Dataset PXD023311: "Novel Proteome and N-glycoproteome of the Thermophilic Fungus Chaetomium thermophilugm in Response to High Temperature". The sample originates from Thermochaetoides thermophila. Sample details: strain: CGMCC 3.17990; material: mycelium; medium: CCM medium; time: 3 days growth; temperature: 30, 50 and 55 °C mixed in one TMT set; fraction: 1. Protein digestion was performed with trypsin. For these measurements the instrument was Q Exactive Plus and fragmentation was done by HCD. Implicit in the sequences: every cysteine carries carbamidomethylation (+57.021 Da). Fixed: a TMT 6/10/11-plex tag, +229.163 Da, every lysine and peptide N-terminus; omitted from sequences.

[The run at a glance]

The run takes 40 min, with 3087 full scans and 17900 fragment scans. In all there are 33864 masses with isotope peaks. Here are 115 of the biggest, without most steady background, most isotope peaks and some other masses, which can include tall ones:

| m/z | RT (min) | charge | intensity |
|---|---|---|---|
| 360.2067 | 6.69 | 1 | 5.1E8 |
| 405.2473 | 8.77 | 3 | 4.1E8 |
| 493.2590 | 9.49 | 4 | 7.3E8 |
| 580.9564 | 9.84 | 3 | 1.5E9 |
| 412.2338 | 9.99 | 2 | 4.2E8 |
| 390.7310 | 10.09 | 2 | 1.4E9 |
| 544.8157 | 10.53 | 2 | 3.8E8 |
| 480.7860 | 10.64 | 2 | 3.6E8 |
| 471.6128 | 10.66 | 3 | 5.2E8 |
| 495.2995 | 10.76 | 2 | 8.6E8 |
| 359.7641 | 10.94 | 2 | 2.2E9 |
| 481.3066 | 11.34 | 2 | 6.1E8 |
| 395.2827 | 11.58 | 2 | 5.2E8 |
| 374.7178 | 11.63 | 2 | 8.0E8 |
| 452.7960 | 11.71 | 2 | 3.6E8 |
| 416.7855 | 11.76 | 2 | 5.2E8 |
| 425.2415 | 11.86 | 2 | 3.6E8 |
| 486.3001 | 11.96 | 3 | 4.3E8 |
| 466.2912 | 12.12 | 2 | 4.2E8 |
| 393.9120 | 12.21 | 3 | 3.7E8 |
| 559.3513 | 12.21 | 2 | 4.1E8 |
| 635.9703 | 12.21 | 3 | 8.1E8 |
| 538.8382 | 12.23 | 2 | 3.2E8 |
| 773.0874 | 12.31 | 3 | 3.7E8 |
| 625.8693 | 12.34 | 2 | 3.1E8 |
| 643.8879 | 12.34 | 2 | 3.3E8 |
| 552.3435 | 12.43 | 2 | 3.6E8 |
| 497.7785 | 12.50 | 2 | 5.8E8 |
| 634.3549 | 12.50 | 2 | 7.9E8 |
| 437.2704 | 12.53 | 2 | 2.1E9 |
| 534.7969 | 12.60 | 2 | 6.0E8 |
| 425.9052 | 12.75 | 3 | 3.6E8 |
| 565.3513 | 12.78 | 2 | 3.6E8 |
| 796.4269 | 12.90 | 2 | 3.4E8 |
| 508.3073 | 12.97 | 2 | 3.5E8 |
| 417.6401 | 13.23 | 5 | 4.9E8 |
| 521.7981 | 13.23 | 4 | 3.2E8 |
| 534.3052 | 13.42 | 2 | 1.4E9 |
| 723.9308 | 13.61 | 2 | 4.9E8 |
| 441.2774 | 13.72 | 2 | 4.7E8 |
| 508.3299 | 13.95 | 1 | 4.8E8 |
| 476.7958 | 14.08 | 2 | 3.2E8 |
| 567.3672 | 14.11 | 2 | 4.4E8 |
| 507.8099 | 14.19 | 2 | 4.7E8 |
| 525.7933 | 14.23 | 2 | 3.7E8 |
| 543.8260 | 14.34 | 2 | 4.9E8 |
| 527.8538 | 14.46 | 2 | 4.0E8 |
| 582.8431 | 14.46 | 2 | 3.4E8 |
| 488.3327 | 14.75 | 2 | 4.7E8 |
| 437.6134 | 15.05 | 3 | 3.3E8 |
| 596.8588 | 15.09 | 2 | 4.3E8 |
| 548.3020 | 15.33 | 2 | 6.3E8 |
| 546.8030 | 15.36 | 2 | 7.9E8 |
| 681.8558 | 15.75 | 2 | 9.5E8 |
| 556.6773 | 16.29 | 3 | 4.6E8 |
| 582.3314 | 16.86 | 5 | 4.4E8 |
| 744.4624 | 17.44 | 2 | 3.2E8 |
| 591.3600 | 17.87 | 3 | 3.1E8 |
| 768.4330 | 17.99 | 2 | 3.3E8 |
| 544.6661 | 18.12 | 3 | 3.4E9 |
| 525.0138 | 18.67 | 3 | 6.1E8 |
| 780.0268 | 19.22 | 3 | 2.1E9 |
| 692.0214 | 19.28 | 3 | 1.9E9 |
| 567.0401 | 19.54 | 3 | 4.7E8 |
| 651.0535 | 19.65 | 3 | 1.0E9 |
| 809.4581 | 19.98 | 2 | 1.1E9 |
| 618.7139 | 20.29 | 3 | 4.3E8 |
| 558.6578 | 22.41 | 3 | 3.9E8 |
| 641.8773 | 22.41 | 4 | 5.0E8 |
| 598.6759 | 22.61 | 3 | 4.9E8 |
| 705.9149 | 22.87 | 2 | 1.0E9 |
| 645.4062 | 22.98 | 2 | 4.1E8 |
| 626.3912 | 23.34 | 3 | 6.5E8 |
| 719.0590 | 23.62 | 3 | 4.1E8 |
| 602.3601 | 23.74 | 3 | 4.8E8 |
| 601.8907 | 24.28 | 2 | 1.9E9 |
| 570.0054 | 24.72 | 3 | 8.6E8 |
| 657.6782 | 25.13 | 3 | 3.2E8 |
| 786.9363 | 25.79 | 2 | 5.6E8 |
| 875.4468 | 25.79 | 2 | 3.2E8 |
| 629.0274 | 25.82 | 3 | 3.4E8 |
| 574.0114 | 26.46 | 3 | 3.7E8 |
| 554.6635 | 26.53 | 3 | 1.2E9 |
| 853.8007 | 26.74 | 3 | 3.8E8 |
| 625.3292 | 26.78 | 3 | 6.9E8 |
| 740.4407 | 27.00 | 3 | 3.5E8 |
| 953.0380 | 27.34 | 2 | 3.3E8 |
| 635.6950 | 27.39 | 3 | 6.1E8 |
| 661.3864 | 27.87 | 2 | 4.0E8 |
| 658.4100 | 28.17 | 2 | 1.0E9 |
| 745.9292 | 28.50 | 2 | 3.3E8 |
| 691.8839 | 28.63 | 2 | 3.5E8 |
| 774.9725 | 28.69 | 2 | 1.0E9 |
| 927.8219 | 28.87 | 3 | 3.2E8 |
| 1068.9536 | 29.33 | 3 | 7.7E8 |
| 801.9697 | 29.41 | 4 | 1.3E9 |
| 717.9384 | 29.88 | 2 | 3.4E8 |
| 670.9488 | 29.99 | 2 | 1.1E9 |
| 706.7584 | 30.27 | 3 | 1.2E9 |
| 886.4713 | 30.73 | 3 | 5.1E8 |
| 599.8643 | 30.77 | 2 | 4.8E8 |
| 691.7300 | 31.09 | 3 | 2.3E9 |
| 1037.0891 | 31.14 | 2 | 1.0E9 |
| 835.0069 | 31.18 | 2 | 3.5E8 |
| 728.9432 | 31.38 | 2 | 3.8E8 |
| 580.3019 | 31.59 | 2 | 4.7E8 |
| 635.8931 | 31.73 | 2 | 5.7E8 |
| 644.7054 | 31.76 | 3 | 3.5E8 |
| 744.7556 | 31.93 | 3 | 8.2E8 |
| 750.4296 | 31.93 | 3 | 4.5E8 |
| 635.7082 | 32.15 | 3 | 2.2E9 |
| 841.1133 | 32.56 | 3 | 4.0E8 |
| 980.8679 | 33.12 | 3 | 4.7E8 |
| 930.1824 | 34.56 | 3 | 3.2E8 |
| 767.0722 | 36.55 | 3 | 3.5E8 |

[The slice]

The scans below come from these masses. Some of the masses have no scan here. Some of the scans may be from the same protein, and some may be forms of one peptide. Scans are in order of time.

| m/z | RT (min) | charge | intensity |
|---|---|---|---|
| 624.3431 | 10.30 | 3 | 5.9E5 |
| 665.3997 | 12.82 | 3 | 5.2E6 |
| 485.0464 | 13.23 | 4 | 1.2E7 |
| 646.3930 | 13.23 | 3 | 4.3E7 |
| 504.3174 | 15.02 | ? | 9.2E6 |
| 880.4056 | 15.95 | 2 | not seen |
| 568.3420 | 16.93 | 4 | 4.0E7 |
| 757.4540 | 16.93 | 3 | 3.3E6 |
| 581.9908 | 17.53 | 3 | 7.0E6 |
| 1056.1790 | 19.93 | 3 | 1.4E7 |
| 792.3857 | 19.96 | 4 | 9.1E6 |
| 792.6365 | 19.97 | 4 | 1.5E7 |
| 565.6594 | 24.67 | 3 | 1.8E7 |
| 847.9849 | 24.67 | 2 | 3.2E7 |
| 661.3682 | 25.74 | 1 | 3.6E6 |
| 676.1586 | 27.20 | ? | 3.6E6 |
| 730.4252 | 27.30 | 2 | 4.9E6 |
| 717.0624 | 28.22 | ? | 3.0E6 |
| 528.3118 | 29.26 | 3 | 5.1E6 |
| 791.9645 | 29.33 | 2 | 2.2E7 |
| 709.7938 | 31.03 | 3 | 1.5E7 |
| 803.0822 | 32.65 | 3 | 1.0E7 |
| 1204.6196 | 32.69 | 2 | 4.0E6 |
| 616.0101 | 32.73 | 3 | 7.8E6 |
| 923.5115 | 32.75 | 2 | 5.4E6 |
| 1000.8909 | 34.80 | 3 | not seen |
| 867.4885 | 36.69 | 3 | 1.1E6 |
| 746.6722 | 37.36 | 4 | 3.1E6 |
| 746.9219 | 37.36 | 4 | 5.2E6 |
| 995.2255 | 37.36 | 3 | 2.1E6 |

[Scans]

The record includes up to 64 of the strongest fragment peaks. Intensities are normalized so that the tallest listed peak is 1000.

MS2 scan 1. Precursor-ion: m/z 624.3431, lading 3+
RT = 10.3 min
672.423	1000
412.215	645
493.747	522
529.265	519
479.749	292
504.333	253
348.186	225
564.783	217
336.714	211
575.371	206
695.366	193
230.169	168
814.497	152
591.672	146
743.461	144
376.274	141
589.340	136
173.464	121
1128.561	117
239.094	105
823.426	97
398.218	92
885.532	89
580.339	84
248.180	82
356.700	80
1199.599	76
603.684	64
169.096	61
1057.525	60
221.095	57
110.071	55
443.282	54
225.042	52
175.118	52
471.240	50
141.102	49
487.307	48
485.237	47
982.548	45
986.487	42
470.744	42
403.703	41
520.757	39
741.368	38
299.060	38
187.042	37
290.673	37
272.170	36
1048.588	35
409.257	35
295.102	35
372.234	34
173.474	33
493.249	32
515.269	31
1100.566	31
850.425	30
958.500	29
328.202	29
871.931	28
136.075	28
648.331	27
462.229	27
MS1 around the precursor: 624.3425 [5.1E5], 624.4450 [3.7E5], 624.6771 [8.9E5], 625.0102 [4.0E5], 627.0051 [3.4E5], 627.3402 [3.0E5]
Match: VNHDQYAAAPAQK (0.99)
Source protein: Uncharacterized protein (CTHT_0025970, G0S697, Chaetomium thermophilum)
Peak assignments: 672.423 y4, 412.215 b5 2+, 493.747 b6 2+, 529.265 b7 2+, 504.333 y2, 348.186 b4 2+, 564.783 b8 2+, 336.714 y4 2+, 575.371 y3, 695.366 b4, 230.169 whole tag, 814.497 y6, 743.461 y5, 376.274 y1, 1128.561 b8, 823.426 b5, 885.532 y7, 580.339 b3, 1199.599 b9, 169.096 int. AP, 1057.525 b7, 110.071 imm(H), 443.282 b2, 141.102 int. AP-CO, 487.307 y2-NH3, 485.237 b6-NH3 2+, 986.487 b6, 403.703 b5-NH3 2+, 520.757 b7-NH3 2+, 290.673 b3 2+, 1048.588 y8, 372.234 y5 2+, 1100.566 a8, 328.202 y4-NH3 2+, 136.075 imm(Y)

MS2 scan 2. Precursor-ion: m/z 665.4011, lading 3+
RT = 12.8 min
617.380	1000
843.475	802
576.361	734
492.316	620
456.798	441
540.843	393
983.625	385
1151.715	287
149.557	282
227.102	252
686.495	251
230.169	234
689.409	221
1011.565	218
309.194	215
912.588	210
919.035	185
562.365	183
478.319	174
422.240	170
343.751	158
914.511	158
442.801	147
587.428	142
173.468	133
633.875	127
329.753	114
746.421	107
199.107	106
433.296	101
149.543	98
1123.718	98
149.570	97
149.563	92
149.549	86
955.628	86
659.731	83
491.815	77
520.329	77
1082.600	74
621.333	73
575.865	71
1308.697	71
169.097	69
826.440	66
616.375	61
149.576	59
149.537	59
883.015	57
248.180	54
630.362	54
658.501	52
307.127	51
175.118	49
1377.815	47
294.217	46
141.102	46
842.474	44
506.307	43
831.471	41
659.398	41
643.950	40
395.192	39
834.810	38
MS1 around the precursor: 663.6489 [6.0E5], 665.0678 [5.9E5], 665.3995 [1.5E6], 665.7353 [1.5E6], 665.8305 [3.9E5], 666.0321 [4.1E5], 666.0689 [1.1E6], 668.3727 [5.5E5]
Match: no confident match

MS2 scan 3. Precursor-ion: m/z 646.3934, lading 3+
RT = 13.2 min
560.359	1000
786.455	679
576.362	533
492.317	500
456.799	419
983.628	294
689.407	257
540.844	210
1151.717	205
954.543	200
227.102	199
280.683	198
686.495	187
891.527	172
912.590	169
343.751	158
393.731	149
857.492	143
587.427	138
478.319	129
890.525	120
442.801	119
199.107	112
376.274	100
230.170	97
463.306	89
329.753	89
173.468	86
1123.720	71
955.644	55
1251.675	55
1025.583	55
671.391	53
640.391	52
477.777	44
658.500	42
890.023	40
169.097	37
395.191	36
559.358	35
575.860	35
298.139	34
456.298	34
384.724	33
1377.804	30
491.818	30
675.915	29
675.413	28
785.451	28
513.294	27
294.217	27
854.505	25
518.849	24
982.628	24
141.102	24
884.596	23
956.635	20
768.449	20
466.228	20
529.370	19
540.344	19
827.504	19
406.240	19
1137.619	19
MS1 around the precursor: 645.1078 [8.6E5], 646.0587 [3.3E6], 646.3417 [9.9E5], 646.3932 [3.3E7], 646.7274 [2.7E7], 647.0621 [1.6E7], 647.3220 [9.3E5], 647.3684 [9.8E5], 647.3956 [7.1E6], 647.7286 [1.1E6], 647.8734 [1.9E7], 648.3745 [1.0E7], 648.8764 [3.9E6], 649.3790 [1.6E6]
Match: KVPEAPAPEPSK (0.99)
Source protein: dihydrolipoyllysine-residue succinyltransferase (CTHT_0048180, G0SAX9, Chaetomium thermophilum)
Peak assignments: 560.359 y3, 786.455 y5, 576.362 b7 2+, 492.317 b5 2+, 456.799 b4 2+, 983.628 b5, 689.407 y4, 540.844 b6 2+, 1151.717 b7, 954.543 y7, 227.102 int. PE, 280.683 y3 2+, 686.495 b2, 912.590 b4, 343.751 b2 2+, 393.731 y5 2+, 857.492 y6, 587.427 b1, 199.107 int. PE-CO, 376.274 y1, 230.170 whole tag, 463.306 y2, 1123.720 a7, 1251.675 y10, 1025.583 y8, 671.391 y4-H2O, 640.391 precursor-H2O 3+, 477.777 y7 2+, 658.500 a2, 169.097 int. AP, 395.191 int. PEAP, 298.139 int. PEA, 384.724 y5-H2O 2+, 1377.804 b9, 513.294 y8 2+, 294.217 b1 2+, 141.102 int. AP-CO, 884.596 a4, 768.449 y5-H2O, 466.228 int. PEAPA

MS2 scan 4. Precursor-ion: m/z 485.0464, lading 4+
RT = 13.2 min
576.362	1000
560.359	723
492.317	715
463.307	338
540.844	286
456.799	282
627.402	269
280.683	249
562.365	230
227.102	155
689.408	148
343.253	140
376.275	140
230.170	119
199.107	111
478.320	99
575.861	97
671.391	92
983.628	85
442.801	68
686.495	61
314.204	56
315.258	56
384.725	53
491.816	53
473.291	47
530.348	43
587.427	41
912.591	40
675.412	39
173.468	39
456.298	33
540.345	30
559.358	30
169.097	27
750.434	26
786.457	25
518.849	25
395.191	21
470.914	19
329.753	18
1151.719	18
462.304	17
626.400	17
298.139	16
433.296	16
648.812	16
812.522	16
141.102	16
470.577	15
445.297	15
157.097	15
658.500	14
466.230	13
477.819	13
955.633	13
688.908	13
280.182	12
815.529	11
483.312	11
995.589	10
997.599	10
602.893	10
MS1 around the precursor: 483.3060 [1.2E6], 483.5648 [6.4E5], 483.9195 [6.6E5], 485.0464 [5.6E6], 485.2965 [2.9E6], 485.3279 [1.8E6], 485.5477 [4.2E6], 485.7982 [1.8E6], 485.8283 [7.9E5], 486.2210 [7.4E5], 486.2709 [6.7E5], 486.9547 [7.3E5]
Same neutral mass as scan 3, at another charge and at about the same time. Recurring here: that scan's b7, b7 2+, y1, y2, y3, y3 2+, y4 and y5.
Match: KVPEAPAPEPSK (0.99)
Source protein: dihydrolipoyllysine-residue succinyltransferase (CTHT_0048180, G0SAX9, Chaetomium thermophilum)
Peak assignments: 576.362 b7 2+, 560.359 y3, 492.317 b5 2+, 463.307 y2, 540.844 b6 2+, 456.799 b4 2+, 280.683 y3 2+, 227.102 int. PE, 689.408 y4, 376.275 y1, 230.170 whole tag, 199.107 int. PE-CO, 671.391 y4-H2O, 983.628 b5, 686.495 b2, 384.725 y5-H2O 2+, 587.427 b1, 912.591 b4, 169.097 int. AP, 786.457 y5, 395.191 int. PEAP, 1151.719 b7, 298.139 int. PEA, 141.102 int. AP-CO, 445.297 y2-H2O, 658.500 a2, 466.230 int. PEAPA, 955.633 a5, 483.312 b5-H2O 2+

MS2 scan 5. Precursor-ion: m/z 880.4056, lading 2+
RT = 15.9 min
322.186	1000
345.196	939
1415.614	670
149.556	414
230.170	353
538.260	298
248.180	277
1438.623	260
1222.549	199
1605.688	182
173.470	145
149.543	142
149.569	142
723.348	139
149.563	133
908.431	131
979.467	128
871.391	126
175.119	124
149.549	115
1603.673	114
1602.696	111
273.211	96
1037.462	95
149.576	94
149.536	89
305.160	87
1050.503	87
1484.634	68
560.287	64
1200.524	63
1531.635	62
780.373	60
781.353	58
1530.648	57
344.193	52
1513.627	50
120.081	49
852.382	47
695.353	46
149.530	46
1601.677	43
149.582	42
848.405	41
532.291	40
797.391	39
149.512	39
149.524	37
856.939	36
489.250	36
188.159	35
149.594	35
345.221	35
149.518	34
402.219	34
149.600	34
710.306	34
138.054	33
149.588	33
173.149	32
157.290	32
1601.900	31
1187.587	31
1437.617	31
Match: N(deam)GSAYGQAAGDTDFR (0.99)
Source protein: Zinc finger domain-containing protein (CTHT_0035280, G0S6R0, Chaetomium thermophilum)
Peak assignments: 322.186 y2, 345.196 b1, 1415.614 y14, 230.170 whole tag, 538.260 y4, 1438.623 b13, 1222.549 b11, 723.348 b5, 908.431 b7, 979.467 b8, 175.119 y1, 1037.462 y10, 305.160 y2-NH3, 1050.503 b9, 560.287 b4, 1200.524 y11, 780.373 b6, 781.353 y7, 120.081 imm(F), 852.382 y8, 695.353 a5, 532.291 a4, 489.250 b3, 402.219 b2, 710.306 y6

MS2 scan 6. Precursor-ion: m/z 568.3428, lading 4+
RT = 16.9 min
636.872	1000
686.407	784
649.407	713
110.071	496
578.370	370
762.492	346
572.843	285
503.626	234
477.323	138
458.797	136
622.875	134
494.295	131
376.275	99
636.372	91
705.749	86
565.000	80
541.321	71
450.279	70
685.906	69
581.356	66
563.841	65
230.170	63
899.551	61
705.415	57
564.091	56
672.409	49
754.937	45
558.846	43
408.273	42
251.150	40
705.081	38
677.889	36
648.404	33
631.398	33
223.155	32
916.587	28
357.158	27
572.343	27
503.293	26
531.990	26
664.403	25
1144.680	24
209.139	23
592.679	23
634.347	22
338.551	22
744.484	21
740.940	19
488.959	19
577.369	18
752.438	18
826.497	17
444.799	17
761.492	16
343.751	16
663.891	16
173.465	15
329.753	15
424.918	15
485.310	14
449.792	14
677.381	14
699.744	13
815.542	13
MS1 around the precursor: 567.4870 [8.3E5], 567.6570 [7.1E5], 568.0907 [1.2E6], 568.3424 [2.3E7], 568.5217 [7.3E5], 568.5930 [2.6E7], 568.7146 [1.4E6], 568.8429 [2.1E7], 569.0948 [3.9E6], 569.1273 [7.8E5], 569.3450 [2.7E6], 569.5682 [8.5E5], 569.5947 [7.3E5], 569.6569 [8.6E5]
Match: KVETPMQVHLATTK (0.99)
Source protein: Fatty acid synthase subunit beta (CTHT_0037750, G0S867, Chaetomium thermophilum)
Peak assignments: 636.872 b7 2+, 686.407 b8 2+, 649.407 y4, 110.071 imm(H), 578.370 y3, 762.492 y5, 572.843 b6 2+, 503.626 b9 3+, 477.323 y2, 458.797 b4 2+, 376.275 y1, 565.000 b11 3+, 541.321 b10 3+, 450.279 y6 2+, 563.841 y8 2+, 230.170 whole tag, 899.551 y6, 564.091 precursor-NH3 4+, 754.937 b9 2+, 408.273 b3 2+, 251.150 int. HL, 677.889 y10 2+, 631.398 y4-H2O, 223.155 int. HL-CO, 916.587 b4, 357.158 int. PMQ, 1144.680 b6, 744.484 y5-H2O, 343.751 b2 2+, 449.792 b4-H2O 2+, 815.542 b3

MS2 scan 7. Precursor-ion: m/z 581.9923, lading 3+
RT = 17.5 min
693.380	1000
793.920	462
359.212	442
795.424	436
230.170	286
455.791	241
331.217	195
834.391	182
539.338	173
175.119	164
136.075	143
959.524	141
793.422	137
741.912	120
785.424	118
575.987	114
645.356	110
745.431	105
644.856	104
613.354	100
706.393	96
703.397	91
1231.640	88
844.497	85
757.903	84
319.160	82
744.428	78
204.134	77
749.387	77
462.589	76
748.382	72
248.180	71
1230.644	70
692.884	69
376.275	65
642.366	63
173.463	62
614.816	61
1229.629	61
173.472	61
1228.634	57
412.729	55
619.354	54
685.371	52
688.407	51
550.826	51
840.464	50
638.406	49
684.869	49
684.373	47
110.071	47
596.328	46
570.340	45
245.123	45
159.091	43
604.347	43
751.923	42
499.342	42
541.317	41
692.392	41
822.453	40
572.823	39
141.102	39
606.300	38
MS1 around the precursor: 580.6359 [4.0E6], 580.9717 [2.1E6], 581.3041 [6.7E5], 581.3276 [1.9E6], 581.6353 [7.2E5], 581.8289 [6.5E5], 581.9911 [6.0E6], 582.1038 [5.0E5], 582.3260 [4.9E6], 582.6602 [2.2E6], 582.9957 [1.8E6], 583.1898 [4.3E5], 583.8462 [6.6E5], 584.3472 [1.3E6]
Match: EPPKPMSWASR (0.99)
Source protein: Uncharacterized protein (CTHT_0025970, G0S697, Chaetomium thermophilum)
Peak assignments: 693.380 y10 2+, 359.212 b1, 230.170 whole tag, 455.791 b4 2+, 331.217 a1, 834.391 y7, 175.119 y1, 741.912 b9 2+, 785.424 b10 2+, 575.987 precursor-H2O 3+, 645.356 y9 2+ iso1, 644.856 y9 2+, 613.354 b7 2+, 706.393 b8 2+, 462.589 y10 3+, 685.371 y10-NH3 2+ iso1, 684.869 y10-NH3 2+, 684.373 y10-H2O 2+, 596.328 y8 2+, 245.123 y2-NH3, 159.091 imm(W), 604.347 b7-H2O 2+, 606.300 y5

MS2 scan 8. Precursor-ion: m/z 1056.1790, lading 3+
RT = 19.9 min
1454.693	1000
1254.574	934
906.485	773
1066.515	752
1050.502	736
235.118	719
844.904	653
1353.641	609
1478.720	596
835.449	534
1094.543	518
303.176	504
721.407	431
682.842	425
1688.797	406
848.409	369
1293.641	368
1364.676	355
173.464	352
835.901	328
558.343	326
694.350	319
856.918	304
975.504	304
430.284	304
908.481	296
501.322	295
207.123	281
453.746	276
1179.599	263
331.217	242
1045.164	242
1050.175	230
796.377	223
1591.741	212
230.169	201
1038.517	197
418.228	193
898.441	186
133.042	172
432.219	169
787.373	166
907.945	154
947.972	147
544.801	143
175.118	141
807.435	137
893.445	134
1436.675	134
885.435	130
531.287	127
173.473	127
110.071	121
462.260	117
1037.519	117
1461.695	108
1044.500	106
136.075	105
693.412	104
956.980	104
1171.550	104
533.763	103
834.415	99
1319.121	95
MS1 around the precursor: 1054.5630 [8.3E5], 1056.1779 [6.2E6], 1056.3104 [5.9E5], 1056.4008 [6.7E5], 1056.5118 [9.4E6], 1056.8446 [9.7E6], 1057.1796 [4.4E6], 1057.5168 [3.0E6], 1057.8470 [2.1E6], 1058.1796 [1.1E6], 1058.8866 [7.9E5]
Match: TVAGYNACINANPHTVCGETIYVEQR (0.99)
Source protein: Uncharacterized protein (CTHT_0025970, G0S697, Chaetomium thermophilum)
Peak assignments: 1454.693 y12, 1254.574 y10, 906.485 b7, 1066.515 b8, 1050.502 precursor-NH3 3+, 235.118 int. PH, 844.904 y14 2+, 1353.641 y11, 1478.720 b12, 835.449 b6, 1094.543 y9, 303.176 y2, 721.407 b5, 1688.797 y14, 848.409 b14-NH3 2+, 1293.641 b10, 1364.676 b11, 835.901 y14-H2O 2+, 558.343 b4, 694.350 y5, 856.918 b14 2+, 430.284 b2, 908.481 y7, 501.322 b3, 207.123 int. PH-CO, 1179.599 b9, 331.217 b1, 1050.175 precursor-H2O 3+, 796.377 y13 2+, 1591.741 y13, 230.169 whole tag, 1038.517 a8, 898.441 b15-H2O 2+, 133.042 imm(C(cam)), 432.219 y3, 787.373 y13-H2O 2+, 947.972 b16-H2O 2+, 175.118 y1, 807.435 y6, 1436.675 y12-H2O, 531.287 y4, 110.071 imm(H), 1037.519 y8, 1461.695 b12-NH3, 136.075 imm(Y), 693.412 a5, 956.980 b16 2+, 1171.550 b20-H2O 2+

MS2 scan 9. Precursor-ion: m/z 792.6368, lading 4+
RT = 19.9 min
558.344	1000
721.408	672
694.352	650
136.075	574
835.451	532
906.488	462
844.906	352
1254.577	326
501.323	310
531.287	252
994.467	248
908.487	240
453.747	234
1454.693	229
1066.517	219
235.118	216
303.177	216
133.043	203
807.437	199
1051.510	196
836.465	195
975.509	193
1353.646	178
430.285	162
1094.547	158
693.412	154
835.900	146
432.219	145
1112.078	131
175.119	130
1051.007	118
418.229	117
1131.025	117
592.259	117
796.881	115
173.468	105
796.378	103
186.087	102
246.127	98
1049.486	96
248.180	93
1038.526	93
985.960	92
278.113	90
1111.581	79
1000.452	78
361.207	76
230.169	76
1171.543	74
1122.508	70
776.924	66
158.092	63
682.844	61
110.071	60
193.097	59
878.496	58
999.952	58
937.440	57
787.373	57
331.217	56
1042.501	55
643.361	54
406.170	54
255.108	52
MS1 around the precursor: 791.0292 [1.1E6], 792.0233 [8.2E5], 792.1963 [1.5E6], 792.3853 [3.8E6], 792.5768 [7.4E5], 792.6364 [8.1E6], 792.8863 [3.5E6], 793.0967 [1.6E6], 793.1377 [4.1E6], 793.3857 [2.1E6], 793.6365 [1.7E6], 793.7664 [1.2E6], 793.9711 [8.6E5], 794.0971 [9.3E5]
Match: TVAGYNACINANPHTVCGETIYVEQR at M+1 (0.99)
Source protein: Uncharacterized protein (CTHT_0025970, G0S697, Chaetomium thermophilum)
Peak assignments: 558.344 b4, 721.408 b5, 694.352 y5, 136.075 imm(Y), 835.451 b6, 906.488 b7, 844.906 y14 2+, 1254.577 y10, 501.323 b3, 531.287 y4, 994.467 y17 2+, 908.487 y7, 1454.693 y12, 1066.517 b8, 235.118 int. PH, 303.177 y2, 133.043 imm(C(cam)), 807.437 y6, 1051.510 y18 2+ iso1, 1353.646 y11, 430.285 b2, 1094.547 y9, 693.412 a5, 835.900 y14-H2O 2+, 432.219 y3, 175.119 y1, 1051.007 y18 2+, 1131.025 y19 2+, 796.881 y13 2+ iso1, 796.378 y13 2+, 186.087 int. NA, 1049.486 b8-NH3, 1038.526 a8, 985.960 y17-NH3 2+, 278.113 int. YN, 230.169 whole tag, 1171.543 b20-H2O 2+, 1122.508 y19-NH3 2+, 158.092 y1-NH3, 110.071 imm(H), 878.496 a7, 937.440 y16 2+, 787.373 y13-H2O 2+, 331.217 b1, 1042.501 y18-NH3 2+, 406.170 int. AGYN

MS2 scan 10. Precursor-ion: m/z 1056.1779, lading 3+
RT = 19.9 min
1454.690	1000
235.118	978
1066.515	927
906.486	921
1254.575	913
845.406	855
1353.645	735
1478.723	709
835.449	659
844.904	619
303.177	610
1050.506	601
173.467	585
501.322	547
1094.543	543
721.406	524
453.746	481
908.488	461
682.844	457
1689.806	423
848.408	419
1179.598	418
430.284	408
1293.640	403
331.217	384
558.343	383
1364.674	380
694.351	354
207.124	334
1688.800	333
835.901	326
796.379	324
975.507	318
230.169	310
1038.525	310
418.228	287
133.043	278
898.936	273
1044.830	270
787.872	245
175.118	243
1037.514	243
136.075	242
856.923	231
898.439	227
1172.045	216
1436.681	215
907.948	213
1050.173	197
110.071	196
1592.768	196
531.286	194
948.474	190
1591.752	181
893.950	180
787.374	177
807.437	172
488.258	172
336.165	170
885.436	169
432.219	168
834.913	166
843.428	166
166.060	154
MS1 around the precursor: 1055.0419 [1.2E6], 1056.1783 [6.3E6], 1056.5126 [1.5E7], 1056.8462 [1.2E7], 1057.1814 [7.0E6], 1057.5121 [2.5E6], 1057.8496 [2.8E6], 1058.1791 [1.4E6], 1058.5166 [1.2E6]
The same precursor as scan 8 and at about the same time. The peaks in common include scan 8's y9, y10, y11, y12, y13, y13 2+, y14 and y14 2+.
Match: TVAGYNACINANPHTVCGETIYVEQR (0.99)
Source protein: Uncharacterized protein (CTHT_0025970, G0S697, Chaetomium thermophilum)
Peak assignments: 1454.690 y12, 235.118 int. PH, 1066.515 b8, 906.486 b7, 1254.575 y10, 845.406 y14 2+ iso1, 1353.645 y11, 1478.723 b12, 835.449 b6, 844.904 y14 2+, 303.177 y2, 1050.506 precursor-NH3 3+, 501.322 b3, 1094.543 y9, 721.406 b5, 908.488 y7, 1689.806 y14 iso1, 848.408 b14-NH3 2+, 1179.598 b9, 430.284 b2, 1293.640 b10, 331.217 b1, 558.343 b4, 1364.674 b11, 694.351 y5, 207.124 int. PH-CO, 1688.800 y14, 835.901 y14-H2O 2+, 796.379 y13 2+, 230.169 whole tag, 1038.525 a8, 133.043 imm(C(cam)), 898.936 b15-NH3 2+, 787.872 y13-NH3 2+, 175.118 y1, 1037.514 y8, 136.075 imm(Y), 856.923 b14 2+, 898.439 b15-H2O 2+, 1172.045 b20-NH3 2+, 1436.681 y12-H2O, 1050.173 precursor-H2O 3+, 110.071 imm(H), 1592.768 y13 iso1, 531.286 y4, 1591.752 y13, 787.374 y13-H2O 2+, 807.437 y6, 336.165 int. PHT, 432.219 y3

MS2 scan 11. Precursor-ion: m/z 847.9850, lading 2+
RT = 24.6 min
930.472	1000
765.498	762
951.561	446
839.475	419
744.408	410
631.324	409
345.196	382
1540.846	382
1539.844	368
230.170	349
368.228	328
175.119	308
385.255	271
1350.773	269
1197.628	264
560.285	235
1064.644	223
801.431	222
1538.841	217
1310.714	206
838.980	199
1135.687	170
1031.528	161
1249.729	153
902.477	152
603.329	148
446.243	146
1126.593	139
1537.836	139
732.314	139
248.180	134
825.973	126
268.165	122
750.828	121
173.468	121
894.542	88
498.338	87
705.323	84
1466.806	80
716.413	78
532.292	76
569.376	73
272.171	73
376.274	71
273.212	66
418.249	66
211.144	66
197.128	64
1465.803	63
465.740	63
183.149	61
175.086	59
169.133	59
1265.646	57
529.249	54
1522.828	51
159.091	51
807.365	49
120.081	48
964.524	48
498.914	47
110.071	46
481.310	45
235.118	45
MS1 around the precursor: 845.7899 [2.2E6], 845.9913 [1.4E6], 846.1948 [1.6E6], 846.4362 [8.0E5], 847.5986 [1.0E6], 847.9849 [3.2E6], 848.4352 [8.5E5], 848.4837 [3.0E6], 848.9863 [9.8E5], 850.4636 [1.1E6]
Match: DTNALGEPVALPLR (0.99)
Source protein: Fatty acid synthase subunit beta (CTHT_0037750, G0S867, Chaetomium thermophilum)
Peak assignments: 930.472 b7, 765.498 y7, 951.561 y9, 839.475 precursor-NH3 2+, 744.408 b5, 631.324 b4, 345.196 b1, 230.170 whole tag, 368.228 y3-NH3, 175.119 y1, 385.255 y3, 1350.773 y13, 1197.628 b10, 560.285 b3, 1064.644 y10, 801.431 b6, 1310.714 b11, 838.980 precursor-H2O 2+, 1135.687 y11, 1249.729 y12, 902.477 a7, 603.329 a4, 446.243 b2, 1126.593 b9, 268.165 int. PVA, 894.542 y8, 498.338 y4, 716.413 a5, 532.292 a3, 569.376 y5, 418.249 a2, 211.144 int. LP, 197.128 int. PV, 183.149 int. LP-CO, 169.133 int. PV-CO, 481.310 y4-NH3

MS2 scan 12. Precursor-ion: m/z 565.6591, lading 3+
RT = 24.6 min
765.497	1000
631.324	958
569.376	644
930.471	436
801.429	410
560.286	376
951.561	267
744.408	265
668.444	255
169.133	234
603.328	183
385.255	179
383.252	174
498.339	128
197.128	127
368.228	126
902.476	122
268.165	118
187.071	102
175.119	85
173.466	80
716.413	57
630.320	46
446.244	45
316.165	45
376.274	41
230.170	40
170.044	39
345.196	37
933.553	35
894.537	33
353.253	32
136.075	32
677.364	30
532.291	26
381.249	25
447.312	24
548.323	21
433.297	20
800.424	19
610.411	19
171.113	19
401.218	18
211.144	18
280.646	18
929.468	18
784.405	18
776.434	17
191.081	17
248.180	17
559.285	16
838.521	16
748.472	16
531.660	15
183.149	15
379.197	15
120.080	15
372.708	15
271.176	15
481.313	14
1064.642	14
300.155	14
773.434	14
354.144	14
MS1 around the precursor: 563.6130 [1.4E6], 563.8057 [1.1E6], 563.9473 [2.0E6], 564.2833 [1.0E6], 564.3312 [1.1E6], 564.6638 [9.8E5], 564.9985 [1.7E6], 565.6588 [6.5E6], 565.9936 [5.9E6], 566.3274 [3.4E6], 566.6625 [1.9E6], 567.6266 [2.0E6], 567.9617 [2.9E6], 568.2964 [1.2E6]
Same neutral mass as scan 11, at another charge and at about the same time. Shared peaks include scan 11's y1, y3, y4, y5, y7, y8, y9 and y10.
Match: DTNALGEPVALPLR (0.99)
Source protein: Fatty acid synthase subunit beta (CTHT_0037750, G0S867, Chaetomium thermophilum)
Peak assignments: 765.497 y7, 631.324 b4, 569.376 y5, 930.471 b7, 801.429 b6, 560.286 b3, 951.561 y9, 744.408 b5, 668.444 y6, 169.133 int. PV-CO, 603.328 a4, 385.255 y3, 383.252 y7 2+, 498.339 y4, 197.128 int. PV, 368.228 y3-NH3, 902.476 a7, 268.165 int. PVA, 187.071 int. GE, 175.119 y1, 716.413 a5, 446.244 b2, 230.170 whole tag, 345.196 b1, 933.553 y9-H2O, 894.537 y8, 532.291 a3, 381.249 int. PVAL, 171.113 int. LG, 211.144 int. LP, 784.405 b6-NH3, 748.472 y7-NH3, 183.149 int. LP-CO, 271.176 y2-NH3, 481.313 y4-NH3, 1064.642 y10, 300.155 int. LGE, 773.434 a6

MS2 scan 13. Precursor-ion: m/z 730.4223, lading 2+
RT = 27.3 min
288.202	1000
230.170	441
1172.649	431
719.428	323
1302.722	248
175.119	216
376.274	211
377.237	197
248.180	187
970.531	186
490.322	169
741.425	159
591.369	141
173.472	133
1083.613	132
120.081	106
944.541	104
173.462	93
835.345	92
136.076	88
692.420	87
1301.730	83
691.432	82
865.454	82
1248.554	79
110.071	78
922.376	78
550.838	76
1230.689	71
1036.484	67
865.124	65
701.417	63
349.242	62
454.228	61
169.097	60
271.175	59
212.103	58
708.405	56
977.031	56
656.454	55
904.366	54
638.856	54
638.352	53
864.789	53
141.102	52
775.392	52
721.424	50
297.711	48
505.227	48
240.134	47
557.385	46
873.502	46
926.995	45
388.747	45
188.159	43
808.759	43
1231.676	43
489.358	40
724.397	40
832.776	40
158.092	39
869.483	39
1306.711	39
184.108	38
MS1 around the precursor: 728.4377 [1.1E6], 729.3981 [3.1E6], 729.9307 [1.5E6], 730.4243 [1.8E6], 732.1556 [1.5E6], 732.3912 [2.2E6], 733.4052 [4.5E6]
Match: FLTQPGALDIR (0.99)
Source protein: GPN-loop GTPase 3 (CTHT_0009250, G0S097, Chaetomium thermophilum)
Peak assignments: 288.202 y2, 230.170 whole tag, 1172.649 b9, 719.428 b4, 175.119 y1, 377.237 b1, 970.531 y9, 490.322 b2, 741.425 y7, 591.369 b3, 1083.613 y10, 120.081 imm(F), 944.541 b7, 691.432 a4, 701.417 b4-H2O, 349.242 a1, 454.228 int. PGALD, 271.175 y2-NH3, 721.424 precursor-H2O 2+, 873.502 b6, 724.397 y7-NH3, 158.092 y1-NH3, 869.483 y8

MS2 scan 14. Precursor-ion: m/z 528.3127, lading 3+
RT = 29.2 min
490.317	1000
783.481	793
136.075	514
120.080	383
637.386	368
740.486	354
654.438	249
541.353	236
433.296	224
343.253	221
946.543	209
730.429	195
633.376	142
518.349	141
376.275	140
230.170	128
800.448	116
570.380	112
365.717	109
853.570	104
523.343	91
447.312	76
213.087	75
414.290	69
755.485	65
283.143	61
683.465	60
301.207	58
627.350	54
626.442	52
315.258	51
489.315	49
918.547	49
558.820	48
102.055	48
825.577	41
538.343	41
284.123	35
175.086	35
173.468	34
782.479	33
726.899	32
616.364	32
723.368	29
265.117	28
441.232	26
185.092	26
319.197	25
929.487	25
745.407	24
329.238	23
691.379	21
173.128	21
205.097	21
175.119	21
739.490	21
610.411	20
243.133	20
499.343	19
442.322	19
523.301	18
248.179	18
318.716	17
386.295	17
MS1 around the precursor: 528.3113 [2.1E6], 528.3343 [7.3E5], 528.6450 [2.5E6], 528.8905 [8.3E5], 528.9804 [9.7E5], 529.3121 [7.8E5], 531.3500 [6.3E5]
Match: IPTIEYFGGK (0.99)
Source protein: Fatty acid synthase subunit beta (CTHT_0037750, G0S867, Chaetomium thermophilum)
Peak assignments: 490.317 y3, 783.481 b5, 136.075 imm(Y), 120.080 imm(F), 637.386 y4, 654.438 b4, 541.353 b3, 433.296 y2, 343.253 b1, 946.543 b6, 376.275 y1, 230.170 whole tag, 800.448 y5, 523.343 b3-H2O, 755.485 a5, 626.442 a4, 315.258 a1, 918.547 a6, 102.055 imm(E), 441.232 int. PTIE, 319.197 y4 2+, 929.487 y6, 205.097 int. FG, 243.133 int. IE
Apparently also in the isolation window: VLGALGLPDAAK/3 at m/z 528.33, with 442.322 b2, 447.312 y2, 499.343 b3, 518.349 y3, 570.380 b4, 633.376 y4, 683.465 b5, 730.429 y5, 740.486 b6, 853.570 b7

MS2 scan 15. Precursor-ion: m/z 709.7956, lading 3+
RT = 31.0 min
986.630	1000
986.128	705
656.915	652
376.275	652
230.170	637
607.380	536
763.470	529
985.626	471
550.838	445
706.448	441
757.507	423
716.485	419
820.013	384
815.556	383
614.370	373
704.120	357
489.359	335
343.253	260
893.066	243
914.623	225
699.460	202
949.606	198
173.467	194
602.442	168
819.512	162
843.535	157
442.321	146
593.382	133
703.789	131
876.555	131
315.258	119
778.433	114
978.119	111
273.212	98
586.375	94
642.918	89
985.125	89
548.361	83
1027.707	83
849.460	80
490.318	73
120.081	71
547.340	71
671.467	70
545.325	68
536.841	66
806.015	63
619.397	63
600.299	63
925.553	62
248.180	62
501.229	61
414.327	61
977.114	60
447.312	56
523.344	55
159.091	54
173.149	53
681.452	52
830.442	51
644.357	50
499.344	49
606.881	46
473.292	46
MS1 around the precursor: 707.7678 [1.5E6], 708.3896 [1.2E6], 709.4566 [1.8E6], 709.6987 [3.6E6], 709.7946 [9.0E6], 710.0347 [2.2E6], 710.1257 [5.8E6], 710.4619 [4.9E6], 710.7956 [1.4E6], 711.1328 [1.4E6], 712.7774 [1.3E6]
Match: LVGDKEIVVNLIK (0.99)
Source protein: Fatty acid synthase subunit beta (CTHT_0037750, G0S867, Chaetomium thermophilum)
Peak assignments: 656.915 b8 2+, 376.275 y1, 230.170 whole tag, 607.380 b7 2+, 763.470 b10 2+, 550.838 b6 2+, 706.448 b9 2+, 757.507 y9 2+, 716.485 y4, 820.013 b11 2+, 815.556 y5, 614.370 b4, 704.120 precursor-NH3 3+, 489.359 y2, 343.253 b1, 893.066 y12 2+, 914.623 y6, 699.460 y4-NH3, 602.442 y3, 843.535 y11 2+, 442.321 b2, 703.789 precursor-H2O 3+, 876.555 b12 2+, 315.258 a1, 586.375 a4, 1027.707 y7, 806.015 y10-H2O 2+, 414.327 a2, 499.344 b3, 473.292 int. DK

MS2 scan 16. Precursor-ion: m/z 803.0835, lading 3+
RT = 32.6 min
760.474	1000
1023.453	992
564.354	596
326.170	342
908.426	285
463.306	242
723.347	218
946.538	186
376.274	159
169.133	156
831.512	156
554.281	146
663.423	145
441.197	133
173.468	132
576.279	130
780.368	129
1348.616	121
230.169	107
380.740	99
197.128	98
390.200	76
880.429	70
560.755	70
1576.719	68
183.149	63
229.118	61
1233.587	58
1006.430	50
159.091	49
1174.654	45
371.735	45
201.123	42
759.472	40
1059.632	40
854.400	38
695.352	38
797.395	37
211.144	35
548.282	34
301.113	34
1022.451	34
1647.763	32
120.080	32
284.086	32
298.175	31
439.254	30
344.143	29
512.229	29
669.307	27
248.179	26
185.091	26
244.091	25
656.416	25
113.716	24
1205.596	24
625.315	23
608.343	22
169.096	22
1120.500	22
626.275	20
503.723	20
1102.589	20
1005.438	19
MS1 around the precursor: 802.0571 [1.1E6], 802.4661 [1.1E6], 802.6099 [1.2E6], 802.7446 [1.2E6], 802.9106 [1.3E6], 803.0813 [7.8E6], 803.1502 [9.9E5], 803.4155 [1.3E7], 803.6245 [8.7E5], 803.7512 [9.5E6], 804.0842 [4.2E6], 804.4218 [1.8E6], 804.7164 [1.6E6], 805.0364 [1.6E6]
Match: CWFGQDPLDLDAPVTSK (0.99)
Source protein: Fatty acid synthase subunit beta (CTHT_0037750, G0S867, Chaetomium thermophilum)
Peak assignments: 760.474 y5, 1023.453 b6, 564.354 y3, 326.170 int. DPL, 908.426 b5, 463.306 y2, 723.347 b3, 946.538 y7, 376.274 y1, 169.133 int. PV-CO, 831.512 y6, 554.281 int. PLDLD, 663.423 y4, 441.197 int. DPLD, 576.279 b2, 780.368 b4, 1348.616 b9, 230.169 whole tag, 380.740 y5 2+, 197.128 int. PV, 390.200 b1, 880.429 a5, 1576.719 b11, 183.149 int. PL-CO, 229.118 int. LD, 1233.587 b8, 1006.430 b6-NH3, 159.091 imm(W), 1174.654 y9, 371.735 y5-H2O 2+, 201.123 int. VT, 695.352 a3, 211.144 int. PL, 548.282 a2, 301.113 int. GQD, 1647.763 b12, 120.080 imm(F), 298.175 int. PVT, 439.254 int. PLDL, 344.143 int. DLD, 244.091 int. QD, 1205.596 a8, 625.315 int. PLDLDA, 169.096 int. AP, 1120.500 b7, 1005.438 b6-H2O

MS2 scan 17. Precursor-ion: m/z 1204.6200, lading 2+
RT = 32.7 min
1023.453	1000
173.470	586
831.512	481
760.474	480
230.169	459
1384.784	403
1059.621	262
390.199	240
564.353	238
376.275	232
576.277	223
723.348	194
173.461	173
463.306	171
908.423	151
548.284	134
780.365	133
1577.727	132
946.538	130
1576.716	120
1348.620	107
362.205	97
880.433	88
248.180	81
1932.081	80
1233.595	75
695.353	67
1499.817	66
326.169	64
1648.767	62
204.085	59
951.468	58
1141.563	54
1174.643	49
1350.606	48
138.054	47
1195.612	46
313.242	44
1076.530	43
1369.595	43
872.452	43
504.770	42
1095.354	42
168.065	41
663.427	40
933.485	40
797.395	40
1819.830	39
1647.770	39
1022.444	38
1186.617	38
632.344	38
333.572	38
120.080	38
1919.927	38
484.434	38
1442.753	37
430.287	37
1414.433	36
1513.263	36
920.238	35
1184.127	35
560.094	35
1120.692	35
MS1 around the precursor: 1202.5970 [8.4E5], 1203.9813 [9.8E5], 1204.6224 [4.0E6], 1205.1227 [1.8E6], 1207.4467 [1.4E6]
Match: CWFGQDPLDLDAPVTSK at M+1 (0.99)
Source protein: Fatty acid synthase subunit beta (CTHT_0037750, G0S867, Chaetomium thermophilum)
Peak assignments: 1023.453 b6, 831.512 y6, 760.474 y5, 230.169 whole tag, 1384.784 y11, 1059.621 y8, 390.199 b1, 564.353 y3, 376.275 y1, 576.277 b2, 723.348 b3, 463.306 y2, 908.423 b5, 548.284 a2, 780.365 b4, 1577.727 b11 iso1, 946.538 y7, 1576.716 b11, 1348.620 b9, 362.205 a1, 880.433 a5, 1233.595 b8, 695.353 a3, 1499.817 y12, 326.169 int. DPL, 1648.767 b12 iso1, 1174.643 y9, 1195.612 precursor-NH3 2+, 663.427 y4, 1647.770 b12, 120.080 imm(F)

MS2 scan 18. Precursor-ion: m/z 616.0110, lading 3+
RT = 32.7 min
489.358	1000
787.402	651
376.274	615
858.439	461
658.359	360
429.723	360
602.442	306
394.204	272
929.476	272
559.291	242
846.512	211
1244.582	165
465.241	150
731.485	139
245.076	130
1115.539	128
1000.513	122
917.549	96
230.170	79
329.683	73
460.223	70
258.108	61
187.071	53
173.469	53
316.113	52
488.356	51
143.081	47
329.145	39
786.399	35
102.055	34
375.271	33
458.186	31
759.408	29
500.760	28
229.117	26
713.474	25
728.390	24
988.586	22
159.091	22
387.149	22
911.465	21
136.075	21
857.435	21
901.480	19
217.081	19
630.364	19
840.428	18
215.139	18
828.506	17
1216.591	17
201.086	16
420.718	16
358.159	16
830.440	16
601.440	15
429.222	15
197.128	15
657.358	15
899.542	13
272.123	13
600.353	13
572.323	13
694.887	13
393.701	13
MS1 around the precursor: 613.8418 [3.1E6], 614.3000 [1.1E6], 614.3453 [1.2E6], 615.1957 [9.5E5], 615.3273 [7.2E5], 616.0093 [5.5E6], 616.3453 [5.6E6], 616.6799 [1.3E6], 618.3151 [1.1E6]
Match: DDVVEAAADEILK (0.99)
Source protein: 6-phosphogluconate dehydrogenase NADP-binding domain-containing protein (CTHT_0032980, G0S5H5, Chaetomium thermophilum)
Peak assignments: 489.358 y2, 787.402 b5, 376.274 y1, 858.439 b6, 658.359 b4, 602.442 y3, 929.476 b7, 559.291 b3, 846.512 y5, 1244.582 b10, 731.485 y4, 245.076 int. DE, 1115.539 b9, 1000.513 b8, 917.549 y6, 230.170 whole tag, 460.223 b2, 258.108 int. AAD, 187.071 int. AD, 316.113 int. ADE, 143.081 int. AA, 329.145 int. AAAD, 102.055 imm(E), 759.408 a5, 229.117 int. VE, 713.474 y4-H2O, 988.586 y7, 387.149 int. AADE, 911.465 b7-H2O, 901.480 a7, 217.081 int. DE-CO, 630.364 a4, 840.428 b6-H2O, 828.506 y5-H2O, 1216.591 a10, 201.086 int. EA, 358.159 int. DEI, 830.440 a6, 899.542 y6-H2O, 272.123 int. EAA

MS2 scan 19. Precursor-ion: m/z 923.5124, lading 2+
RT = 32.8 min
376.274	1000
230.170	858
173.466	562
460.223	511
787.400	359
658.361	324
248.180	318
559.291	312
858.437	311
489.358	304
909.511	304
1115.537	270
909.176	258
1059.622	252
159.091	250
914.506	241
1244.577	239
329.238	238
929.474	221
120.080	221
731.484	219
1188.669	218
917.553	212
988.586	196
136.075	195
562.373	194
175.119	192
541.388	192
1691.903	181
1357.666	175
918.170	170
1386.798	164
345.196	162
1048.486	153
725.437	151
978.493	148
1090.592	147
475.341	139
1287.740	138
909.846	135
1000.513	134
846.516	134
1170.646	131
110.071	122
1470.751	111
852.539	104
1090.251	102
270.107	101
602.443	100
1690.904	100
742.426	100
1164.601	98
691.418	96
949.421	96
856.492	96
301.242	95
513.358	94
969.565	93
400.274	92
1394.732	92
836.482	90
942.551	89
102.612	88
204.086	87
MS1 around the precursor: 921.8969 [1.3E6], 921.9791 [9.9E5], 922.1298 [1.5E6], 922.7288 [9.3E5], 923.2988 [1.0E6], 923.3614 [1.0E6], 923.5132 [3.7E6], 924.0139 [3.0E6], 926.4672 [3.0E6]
Same neutral mass as scan 18, in a different charge state and at about the same time. Shared peaks include scan 18's b10, y1, y2, y3, y4, y5, y6 and y7.
Match: DDVVEAAADEILK (0.99)
Source protein: 6-phosphogluconate dehydrogenase NADP-binding domain-containing protein (CTHT_0032980, G0S5H5, Chaetomium thermophilum)
Peak assignments: 376.274 y1, 230.170 whole tag, 460.223 b2, 787.400 b5, 658.361 b4, 559.291 b3, 858.437 b6, 489.358 y2, 1115.537 b9, 1059.622 y8, 914.506 precursor-H2O 2+, 1244.577 b10, 929.474 b7, 731.484 y4, 1188.669 y9, 917.553 y6, 988.586 y7, 1357.666 b11, 1386.798 y11, 345.196 b1, 1287.740 y10, 1000.513 b8, 846.516 y5, 1170.646 y9-H2O, 1470.751 b12, 602.443 y3

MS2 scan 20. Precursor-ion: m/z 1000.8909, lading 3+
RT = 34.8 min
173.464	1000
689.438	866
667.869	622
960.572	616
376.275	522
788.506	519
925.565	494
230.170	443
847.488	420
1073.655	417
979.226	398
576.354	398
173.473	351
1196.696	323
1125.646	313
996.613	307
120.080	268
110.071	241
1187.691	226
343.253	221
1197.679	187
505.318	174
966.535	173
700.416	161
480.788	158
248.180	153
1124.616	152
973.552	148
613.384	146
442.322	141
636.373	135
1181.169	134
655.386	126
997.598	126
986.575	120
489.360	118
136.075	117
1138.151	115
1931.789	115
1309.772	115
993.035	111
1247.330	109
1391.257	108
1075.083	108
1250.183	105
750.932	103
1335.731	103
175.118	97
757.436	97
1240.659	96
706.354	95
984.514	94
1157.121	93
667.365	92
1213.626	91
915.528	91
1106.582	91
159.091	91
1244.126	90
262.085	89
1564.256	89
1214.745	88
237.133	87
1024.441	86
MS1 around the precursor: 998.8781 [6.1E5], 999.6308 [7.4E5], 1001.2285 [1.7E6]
Match: LVGNSFILNM(ox)VEQLAEAHVLAEK at M+1 (0.99)
Source protein: 6-phosphogluconate dehydrogenase NADP-binding domain-containing protein (CTHT_0032980, G0S5H5, Chaetomium thermophilum)
Peak assignments: 689.438 y4, 960.572 b7, 376.275 y1, 788.506 y5, 925.565 y6, 230.170 whole tag, 847.488 b6, 1073.655 b8, 979.226 precursor-CH4SO 3+, 576.354 y3, 1125.646 y8, 996.613 y7, 120.080 imm(F), 110.071 imm(H), 1187.691 b9, 343.253 b1, 505.318 y2, 700.416 b5, 613.384 b4, 442.322 b2, 655.386 y10 2+, 1309.772 y10, 1106.582 b18 2+, 262.085 int. NM(ox), 237.133 int. HV

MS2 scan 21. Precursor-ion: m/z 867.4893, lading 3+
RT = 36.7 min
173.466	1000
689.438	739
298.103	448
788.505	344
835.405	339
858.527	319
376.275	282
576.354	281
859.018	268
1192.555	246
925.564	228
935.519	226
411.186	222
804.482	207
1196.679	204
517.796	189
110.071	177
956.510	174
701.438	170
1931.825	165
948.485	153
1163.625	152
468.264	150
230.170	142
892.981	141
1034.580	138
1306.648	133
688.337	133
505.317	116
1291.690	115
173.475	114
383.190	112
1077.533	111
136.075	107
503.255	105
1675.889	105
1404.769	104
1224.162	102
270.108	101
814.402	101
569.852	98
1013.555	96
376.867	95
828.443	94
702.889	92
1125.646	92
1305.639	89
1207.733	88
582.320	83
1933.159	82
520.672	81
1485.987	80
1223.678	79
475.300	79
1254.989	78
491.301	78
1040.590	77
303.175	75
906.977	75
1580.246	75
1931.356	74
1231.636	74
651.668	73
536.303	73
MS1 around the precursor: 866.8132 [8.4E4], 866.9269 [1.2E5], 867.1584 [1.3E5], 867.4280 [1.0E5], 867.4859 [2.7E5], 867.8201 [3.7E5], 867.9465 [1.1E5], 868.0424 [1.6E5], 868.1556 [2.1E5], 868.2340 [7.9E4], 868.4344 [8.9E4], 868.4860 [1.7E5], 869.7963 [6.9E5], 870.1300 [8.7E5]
Match: SFILNMVEQLAEAHVLAEK (0.99)
Source protein: 6-phosphogluconate dehydrogenase NADP-binding domain-containing protein (CTHT_0032980, G0S5H5, Chaetomium thermophilum)
Peak assignments: 689.438 y4, 788.505 y5, 376.275 y1, 576.354 y3, 925.564 y6, 935.519 b6, 804.482 b5, 1196.679 y9, 110.071 imm(H), 956.510 b15 2+, 1163.625 b8, 230.170 whole tag, 1034.580 b7, 505.317 y2, 1291.690 b9, 1675.889 b13, 1404.769 b10, 1125.646 y8, 906.977 b14 2+

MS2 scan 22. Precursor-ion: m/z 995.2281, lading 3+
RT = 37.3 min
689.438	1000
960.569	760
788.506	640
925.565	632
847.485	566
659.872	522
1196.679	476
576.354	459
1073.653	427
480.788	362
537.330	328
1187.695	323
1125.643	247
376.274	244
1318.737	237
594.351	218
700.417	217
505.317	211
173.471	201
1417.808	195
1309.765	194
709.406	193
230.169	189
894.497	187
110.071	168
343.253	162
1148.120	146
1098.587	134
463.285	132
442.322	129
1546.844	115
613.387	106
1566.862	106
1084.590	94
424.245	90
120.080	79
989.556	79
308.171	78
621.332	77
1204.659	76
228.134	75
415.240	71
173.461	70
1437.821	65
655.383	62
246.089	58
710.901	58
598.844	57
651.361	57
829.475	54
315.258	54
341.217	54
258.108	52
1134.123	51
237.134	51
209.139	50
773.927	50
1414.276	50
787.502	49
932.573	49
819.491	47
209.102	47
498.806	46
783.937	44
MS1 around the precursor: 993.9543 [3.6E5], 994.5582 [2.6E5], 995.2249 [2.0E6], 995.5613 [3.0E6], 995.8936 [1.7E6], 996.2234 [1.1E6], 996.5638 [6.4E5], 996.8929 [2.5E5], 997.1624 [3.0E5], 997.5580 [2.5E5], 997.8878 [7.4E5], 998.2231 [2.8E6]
Compared with scan 21, this peptide measures about 383.22 Da heavier. Shared peaks include scan 21's y1, y2, y3, y4, y5, y6, y8 and y9. Moved by the same mass, divided by the ion's charge: scan 21's b5 to 1187.695 (b9 here), b6 to 1318.737 (b10 here), b7 to 1417.808 (b11 here), b8 to 1546.844 (b12 here), b14 2+ to 1098.587 (b18 2+ here).
Match: LVGNSFILNMVEQLAEAHVLAEK (0.99)
Source protein: 6-phosphogluconate dehydrogenase NADP-binding domain-containing protein (CTHT_0032980, G0S5H5, Chaetomium thermophilum)
Peak assignments: 689.438 y4, 960.569 b7, 788.506 y5, 925.565 y6, 847.485 b6, 1196.679 y9, 576.354 y3, 1073.653 b8, 1187.695 b9, 1125.643 y8, 376.274 y1, 1318.737 b10, 700.417 b5, 505.317 y2, 1417.808 b11, 1309.765 y10, 230.169 whole tag, 110.071 imm(H), 343.253 b1, 1148.120 b19 2+, 1098.587 b18 2+, 463.285 y6 2+, 442.322 b2, 1546.844 b12, 613.387 b4, 1566.862 y12, 120.080 imm(F), 989.556 precursor-NH3 3+, 308.171 int. AHV, 1204.659 b20 2+, 228.134 int. LN, 1437.821 y11, 655.383 y10 2+, 246.089 int. NM, 710.901 y11-NH3 2+, 598.844 y9 2+, 829.475 b6-H2O, 315.258 a1, 341.217 int. ILN, 258.108 int. EQ, 1134.123 y18-NH3 2+, 237.134 int. HV, 209.139 int. HV-CO, 932.573 a7, 819.491 a6, 209.102 int. AH, 498.806 y7 2+, 783.937 y12 2+

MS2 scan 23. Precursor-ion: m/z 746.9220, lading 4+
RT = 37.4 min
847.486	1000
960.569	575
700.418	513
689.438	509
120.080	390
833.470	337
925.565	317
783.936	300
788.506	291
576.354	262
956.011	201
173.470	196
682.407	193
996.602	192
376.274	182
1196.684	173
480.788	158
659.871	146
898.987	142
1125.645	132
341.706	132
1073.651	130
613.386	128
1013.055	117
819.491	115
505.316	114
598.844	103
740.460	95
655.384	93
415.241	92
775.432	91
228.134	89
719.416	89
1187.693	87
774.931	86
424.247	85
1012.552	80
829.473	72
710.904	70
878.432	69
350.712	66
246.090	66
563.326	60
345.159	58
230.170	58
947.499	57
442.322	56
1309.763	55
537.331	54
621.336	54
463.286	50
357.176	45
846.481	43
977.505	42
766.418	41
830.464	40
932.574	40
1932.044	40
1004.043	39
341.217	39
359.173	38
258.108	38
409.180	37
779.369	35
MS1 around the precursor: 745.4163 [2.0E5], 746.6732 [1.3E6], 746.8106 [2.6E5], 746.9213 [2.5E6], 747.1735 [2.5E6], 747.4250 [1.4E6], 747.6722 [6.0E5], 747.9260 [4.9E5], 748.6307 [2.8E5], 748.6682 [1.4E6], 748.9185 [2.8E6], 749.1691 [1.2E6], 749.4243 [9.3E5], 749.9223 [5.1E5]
Match: LVGNSFILNMVEQLAEAHVLAEK at M+1 (0.99)
Source protein: 6-phosphogluconate dehydrogenase NADP-binding domain-containing protein (CTHT_0032980, G0S5H5, Chaetomium thermophilum)
Peak assignments: 847.486 b6, 960.569 b7, 700.418 b5, 689.438 y4, 120.080 imm(F), 833.470 y13 2+, 925.565 y6, 783.936 y12 2+, 788.506 y5, 576.354 y3, 956.011 y15 2+, 682.407 b5-H2O, 996.602 y7, 376.274 y1, 1196.684 y9, 898.987 y14 2+, 1125.645 y8, 1073.651 b8, 613.386 b4, 1013.055 y16 2+ iso1, 819.491 a6, 505.316 y2, 598.844 y9 2+, 655.384 y10 2+, 775.432 y12-H2O 2+ iso1, 228.134 int. LN, 719.416 y11 2+, 1187.693 b9, 774.931 y12-H2O 2+, 1012.552 y16 2+, 829.473 b6-H2O, 710.904 y11-NH3 2+, 246.090 int. NM, 563.326 y8 2+, 345.159 int. NMV, 230.170 whole tag, 947.499 y15-NH3 2+, 442.322 b2, 1309.763 y10, 463.286 y6 2+, 357.176 int. VEQ, 830.464 b6-NH3, 932.574 a7, 1004.043 y16-NH3 2+, 341.217 int. ILN, 359.173 int. LNM, 258.108 int. EQ, 409.180 int. AEAH

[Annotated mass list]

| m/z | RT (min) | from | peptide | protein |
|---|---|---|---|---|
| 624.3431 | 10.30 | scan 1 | VNHDQYAAAPAQK | Uncharacterized protein (G0S697) |
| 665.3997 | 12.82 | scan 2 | unknown | - |
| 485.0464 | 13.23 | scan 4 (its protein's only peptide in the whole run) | KVPEAPAPEPSK | dihydrolipoyllysine-residue succinyltransferase (G0SAX9) (rests on one peptide) |
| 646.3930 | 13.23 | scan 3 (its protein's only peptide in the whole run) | KVPEAPAPEPSK | dihydrolipoyllysine-residue succinyltransferase (G0SAX9) (rests on one peptide) |
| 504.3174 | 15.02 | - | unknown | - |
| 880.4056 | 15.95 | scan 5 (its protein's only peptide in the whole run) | N(deam)GSAYGQAAGDTDFR | Zinc finger domain-containing protein (G0S6R0) (rests on one peptide) |
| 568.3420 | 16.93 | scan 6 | KVETPMQVHLATTK | Fatty acid synthase subunit beta (G0S867) |
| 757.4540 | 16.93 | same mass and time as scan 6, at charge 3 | KVETPMQVHLATTK | Fatty acid synthase subunit beta (G0S867) |
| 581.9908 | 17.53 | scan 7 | EPPKPMSWASR | Uncharacterized protein (G0S697) |
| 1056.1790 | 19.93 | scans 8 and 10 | TVAGYNACINANPHTVCGETIYVEQR | Uncharacterized protein (G0S697) |
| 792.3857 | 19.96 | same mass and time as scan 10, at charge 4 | TVAGYNACINANPHTVCGETIYVEQR | Uncharacterized protein (G0S697) |
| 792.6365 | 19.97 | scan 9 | TVAGYNACINANPHTVCGETIYVEQR at M+1 | Uncharacterized protein (G0S697) |
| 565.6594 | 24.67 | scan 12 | DTNALGEPVALPLR | Fatty acid synthase subunit beta (G0S867) |
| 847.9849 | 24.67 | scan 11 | DTNALGEPVALPLR | Fatty acid synthase subunit beta (G0S867) |
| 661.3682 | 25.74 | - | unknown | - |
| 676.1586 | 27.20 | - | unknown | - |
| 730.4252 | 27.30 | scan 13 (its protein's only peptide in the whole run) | FLTQPGALDIR | GPN-loop GTPase 3 (G0S097) (rests on one peptide) |
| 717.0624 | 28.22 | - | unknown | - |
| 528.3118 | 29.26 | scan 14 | IPTIEYFGGK | Fatty acid synthase subunit beta (G0S867) |
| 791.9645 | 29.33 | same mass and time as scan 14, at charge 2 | IPTIEYFGGK | Fatty acid synthase subunit beta (G0S867) |
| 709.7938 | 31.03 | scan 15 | LVGDKEIVVNLIK | Fatty acid synthase subunit beta (G0S867) |
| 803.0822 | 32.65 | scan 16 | CWFGQDPLDLDAPVTSK | Fatty acid synthase subunit beta (G0S867) |
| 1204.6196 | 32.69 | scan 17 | CWFGQDPLDLDAPVTSK at M+1 | Fatty acid synthase subunit beta (G0S867) |
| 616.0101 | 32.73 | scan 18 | DDVVEAAADEILK | 6-phosphogluconate dehydrogenase NADP-binding domain-containing protein (G0S5H5) |
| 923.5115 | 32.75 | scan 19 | DDVVEAAADEILK | 6-phosphogluconate dehydrogenase NADP-binding domain-containing protein (G0S5H5) |
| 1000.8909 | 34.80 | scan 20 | LVGNSFILNM(ox)VEQLAEAHVLAEK at M+1 | 6-phosphogluconate dehydrogenase NADP-binding domain-containing protein (G0S5H5) |
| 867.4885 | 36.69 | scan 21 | SFILNMVEQLAEAHVLAEK | 6-phosphogluconate dehydrogenase NADP-binding domain-containing protein (G0S5H5) |
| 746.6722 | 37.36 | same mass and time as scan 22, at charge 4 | LVGNSFILNMVEQLAEAHVLAEK | 6-phosphogluconate dehydrogenase NADP-binding domain-containing protein (G0S5H5) |
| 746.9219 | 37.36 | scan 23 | LVGNSFILNMVEQLAEAHVLAEK at M+1 | 6-phosphogluconate dehydrogenase NADP-binding domain-containing protein (G0S5H5) |
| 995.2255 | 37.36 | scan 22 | LVGNSFILNMVEQLAEAHVLAEK | 6-phosphogluconate dehydrogenase NADP-binding domain-containing protein (G0S5H5) |

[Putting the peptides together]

- Scans 1, 7, 8, 9 and 10: 3 peptides of Uncharacterized protein (CTHT_0025970, G0S697, Chaetomium thermophilum). These scans cover residues 7-19, 307-317 and 444-469 of its 530 residues.
- Scans 6, 11, 12, 14, 15, 16 and 17: 5 peptides of Fatty acid synthase subunit beta (CTHT_0037750, G0S867, Chaetomium thermophilum). These scans cover residues 1111-1120, 1236-1262, 1292-1308 and 1450-1463 of its 2122 residues.
- Scans 18, 19, 20, 21, 22 and 23: 3 peptides of 6-phosphogluconate dehydrogenase NADP-binding domain-containing protein (CTHT_0032980, G0S5H5, Chaetomium thermophilum). These scans cover residues 76-88 and 181-203 of its 428 residues.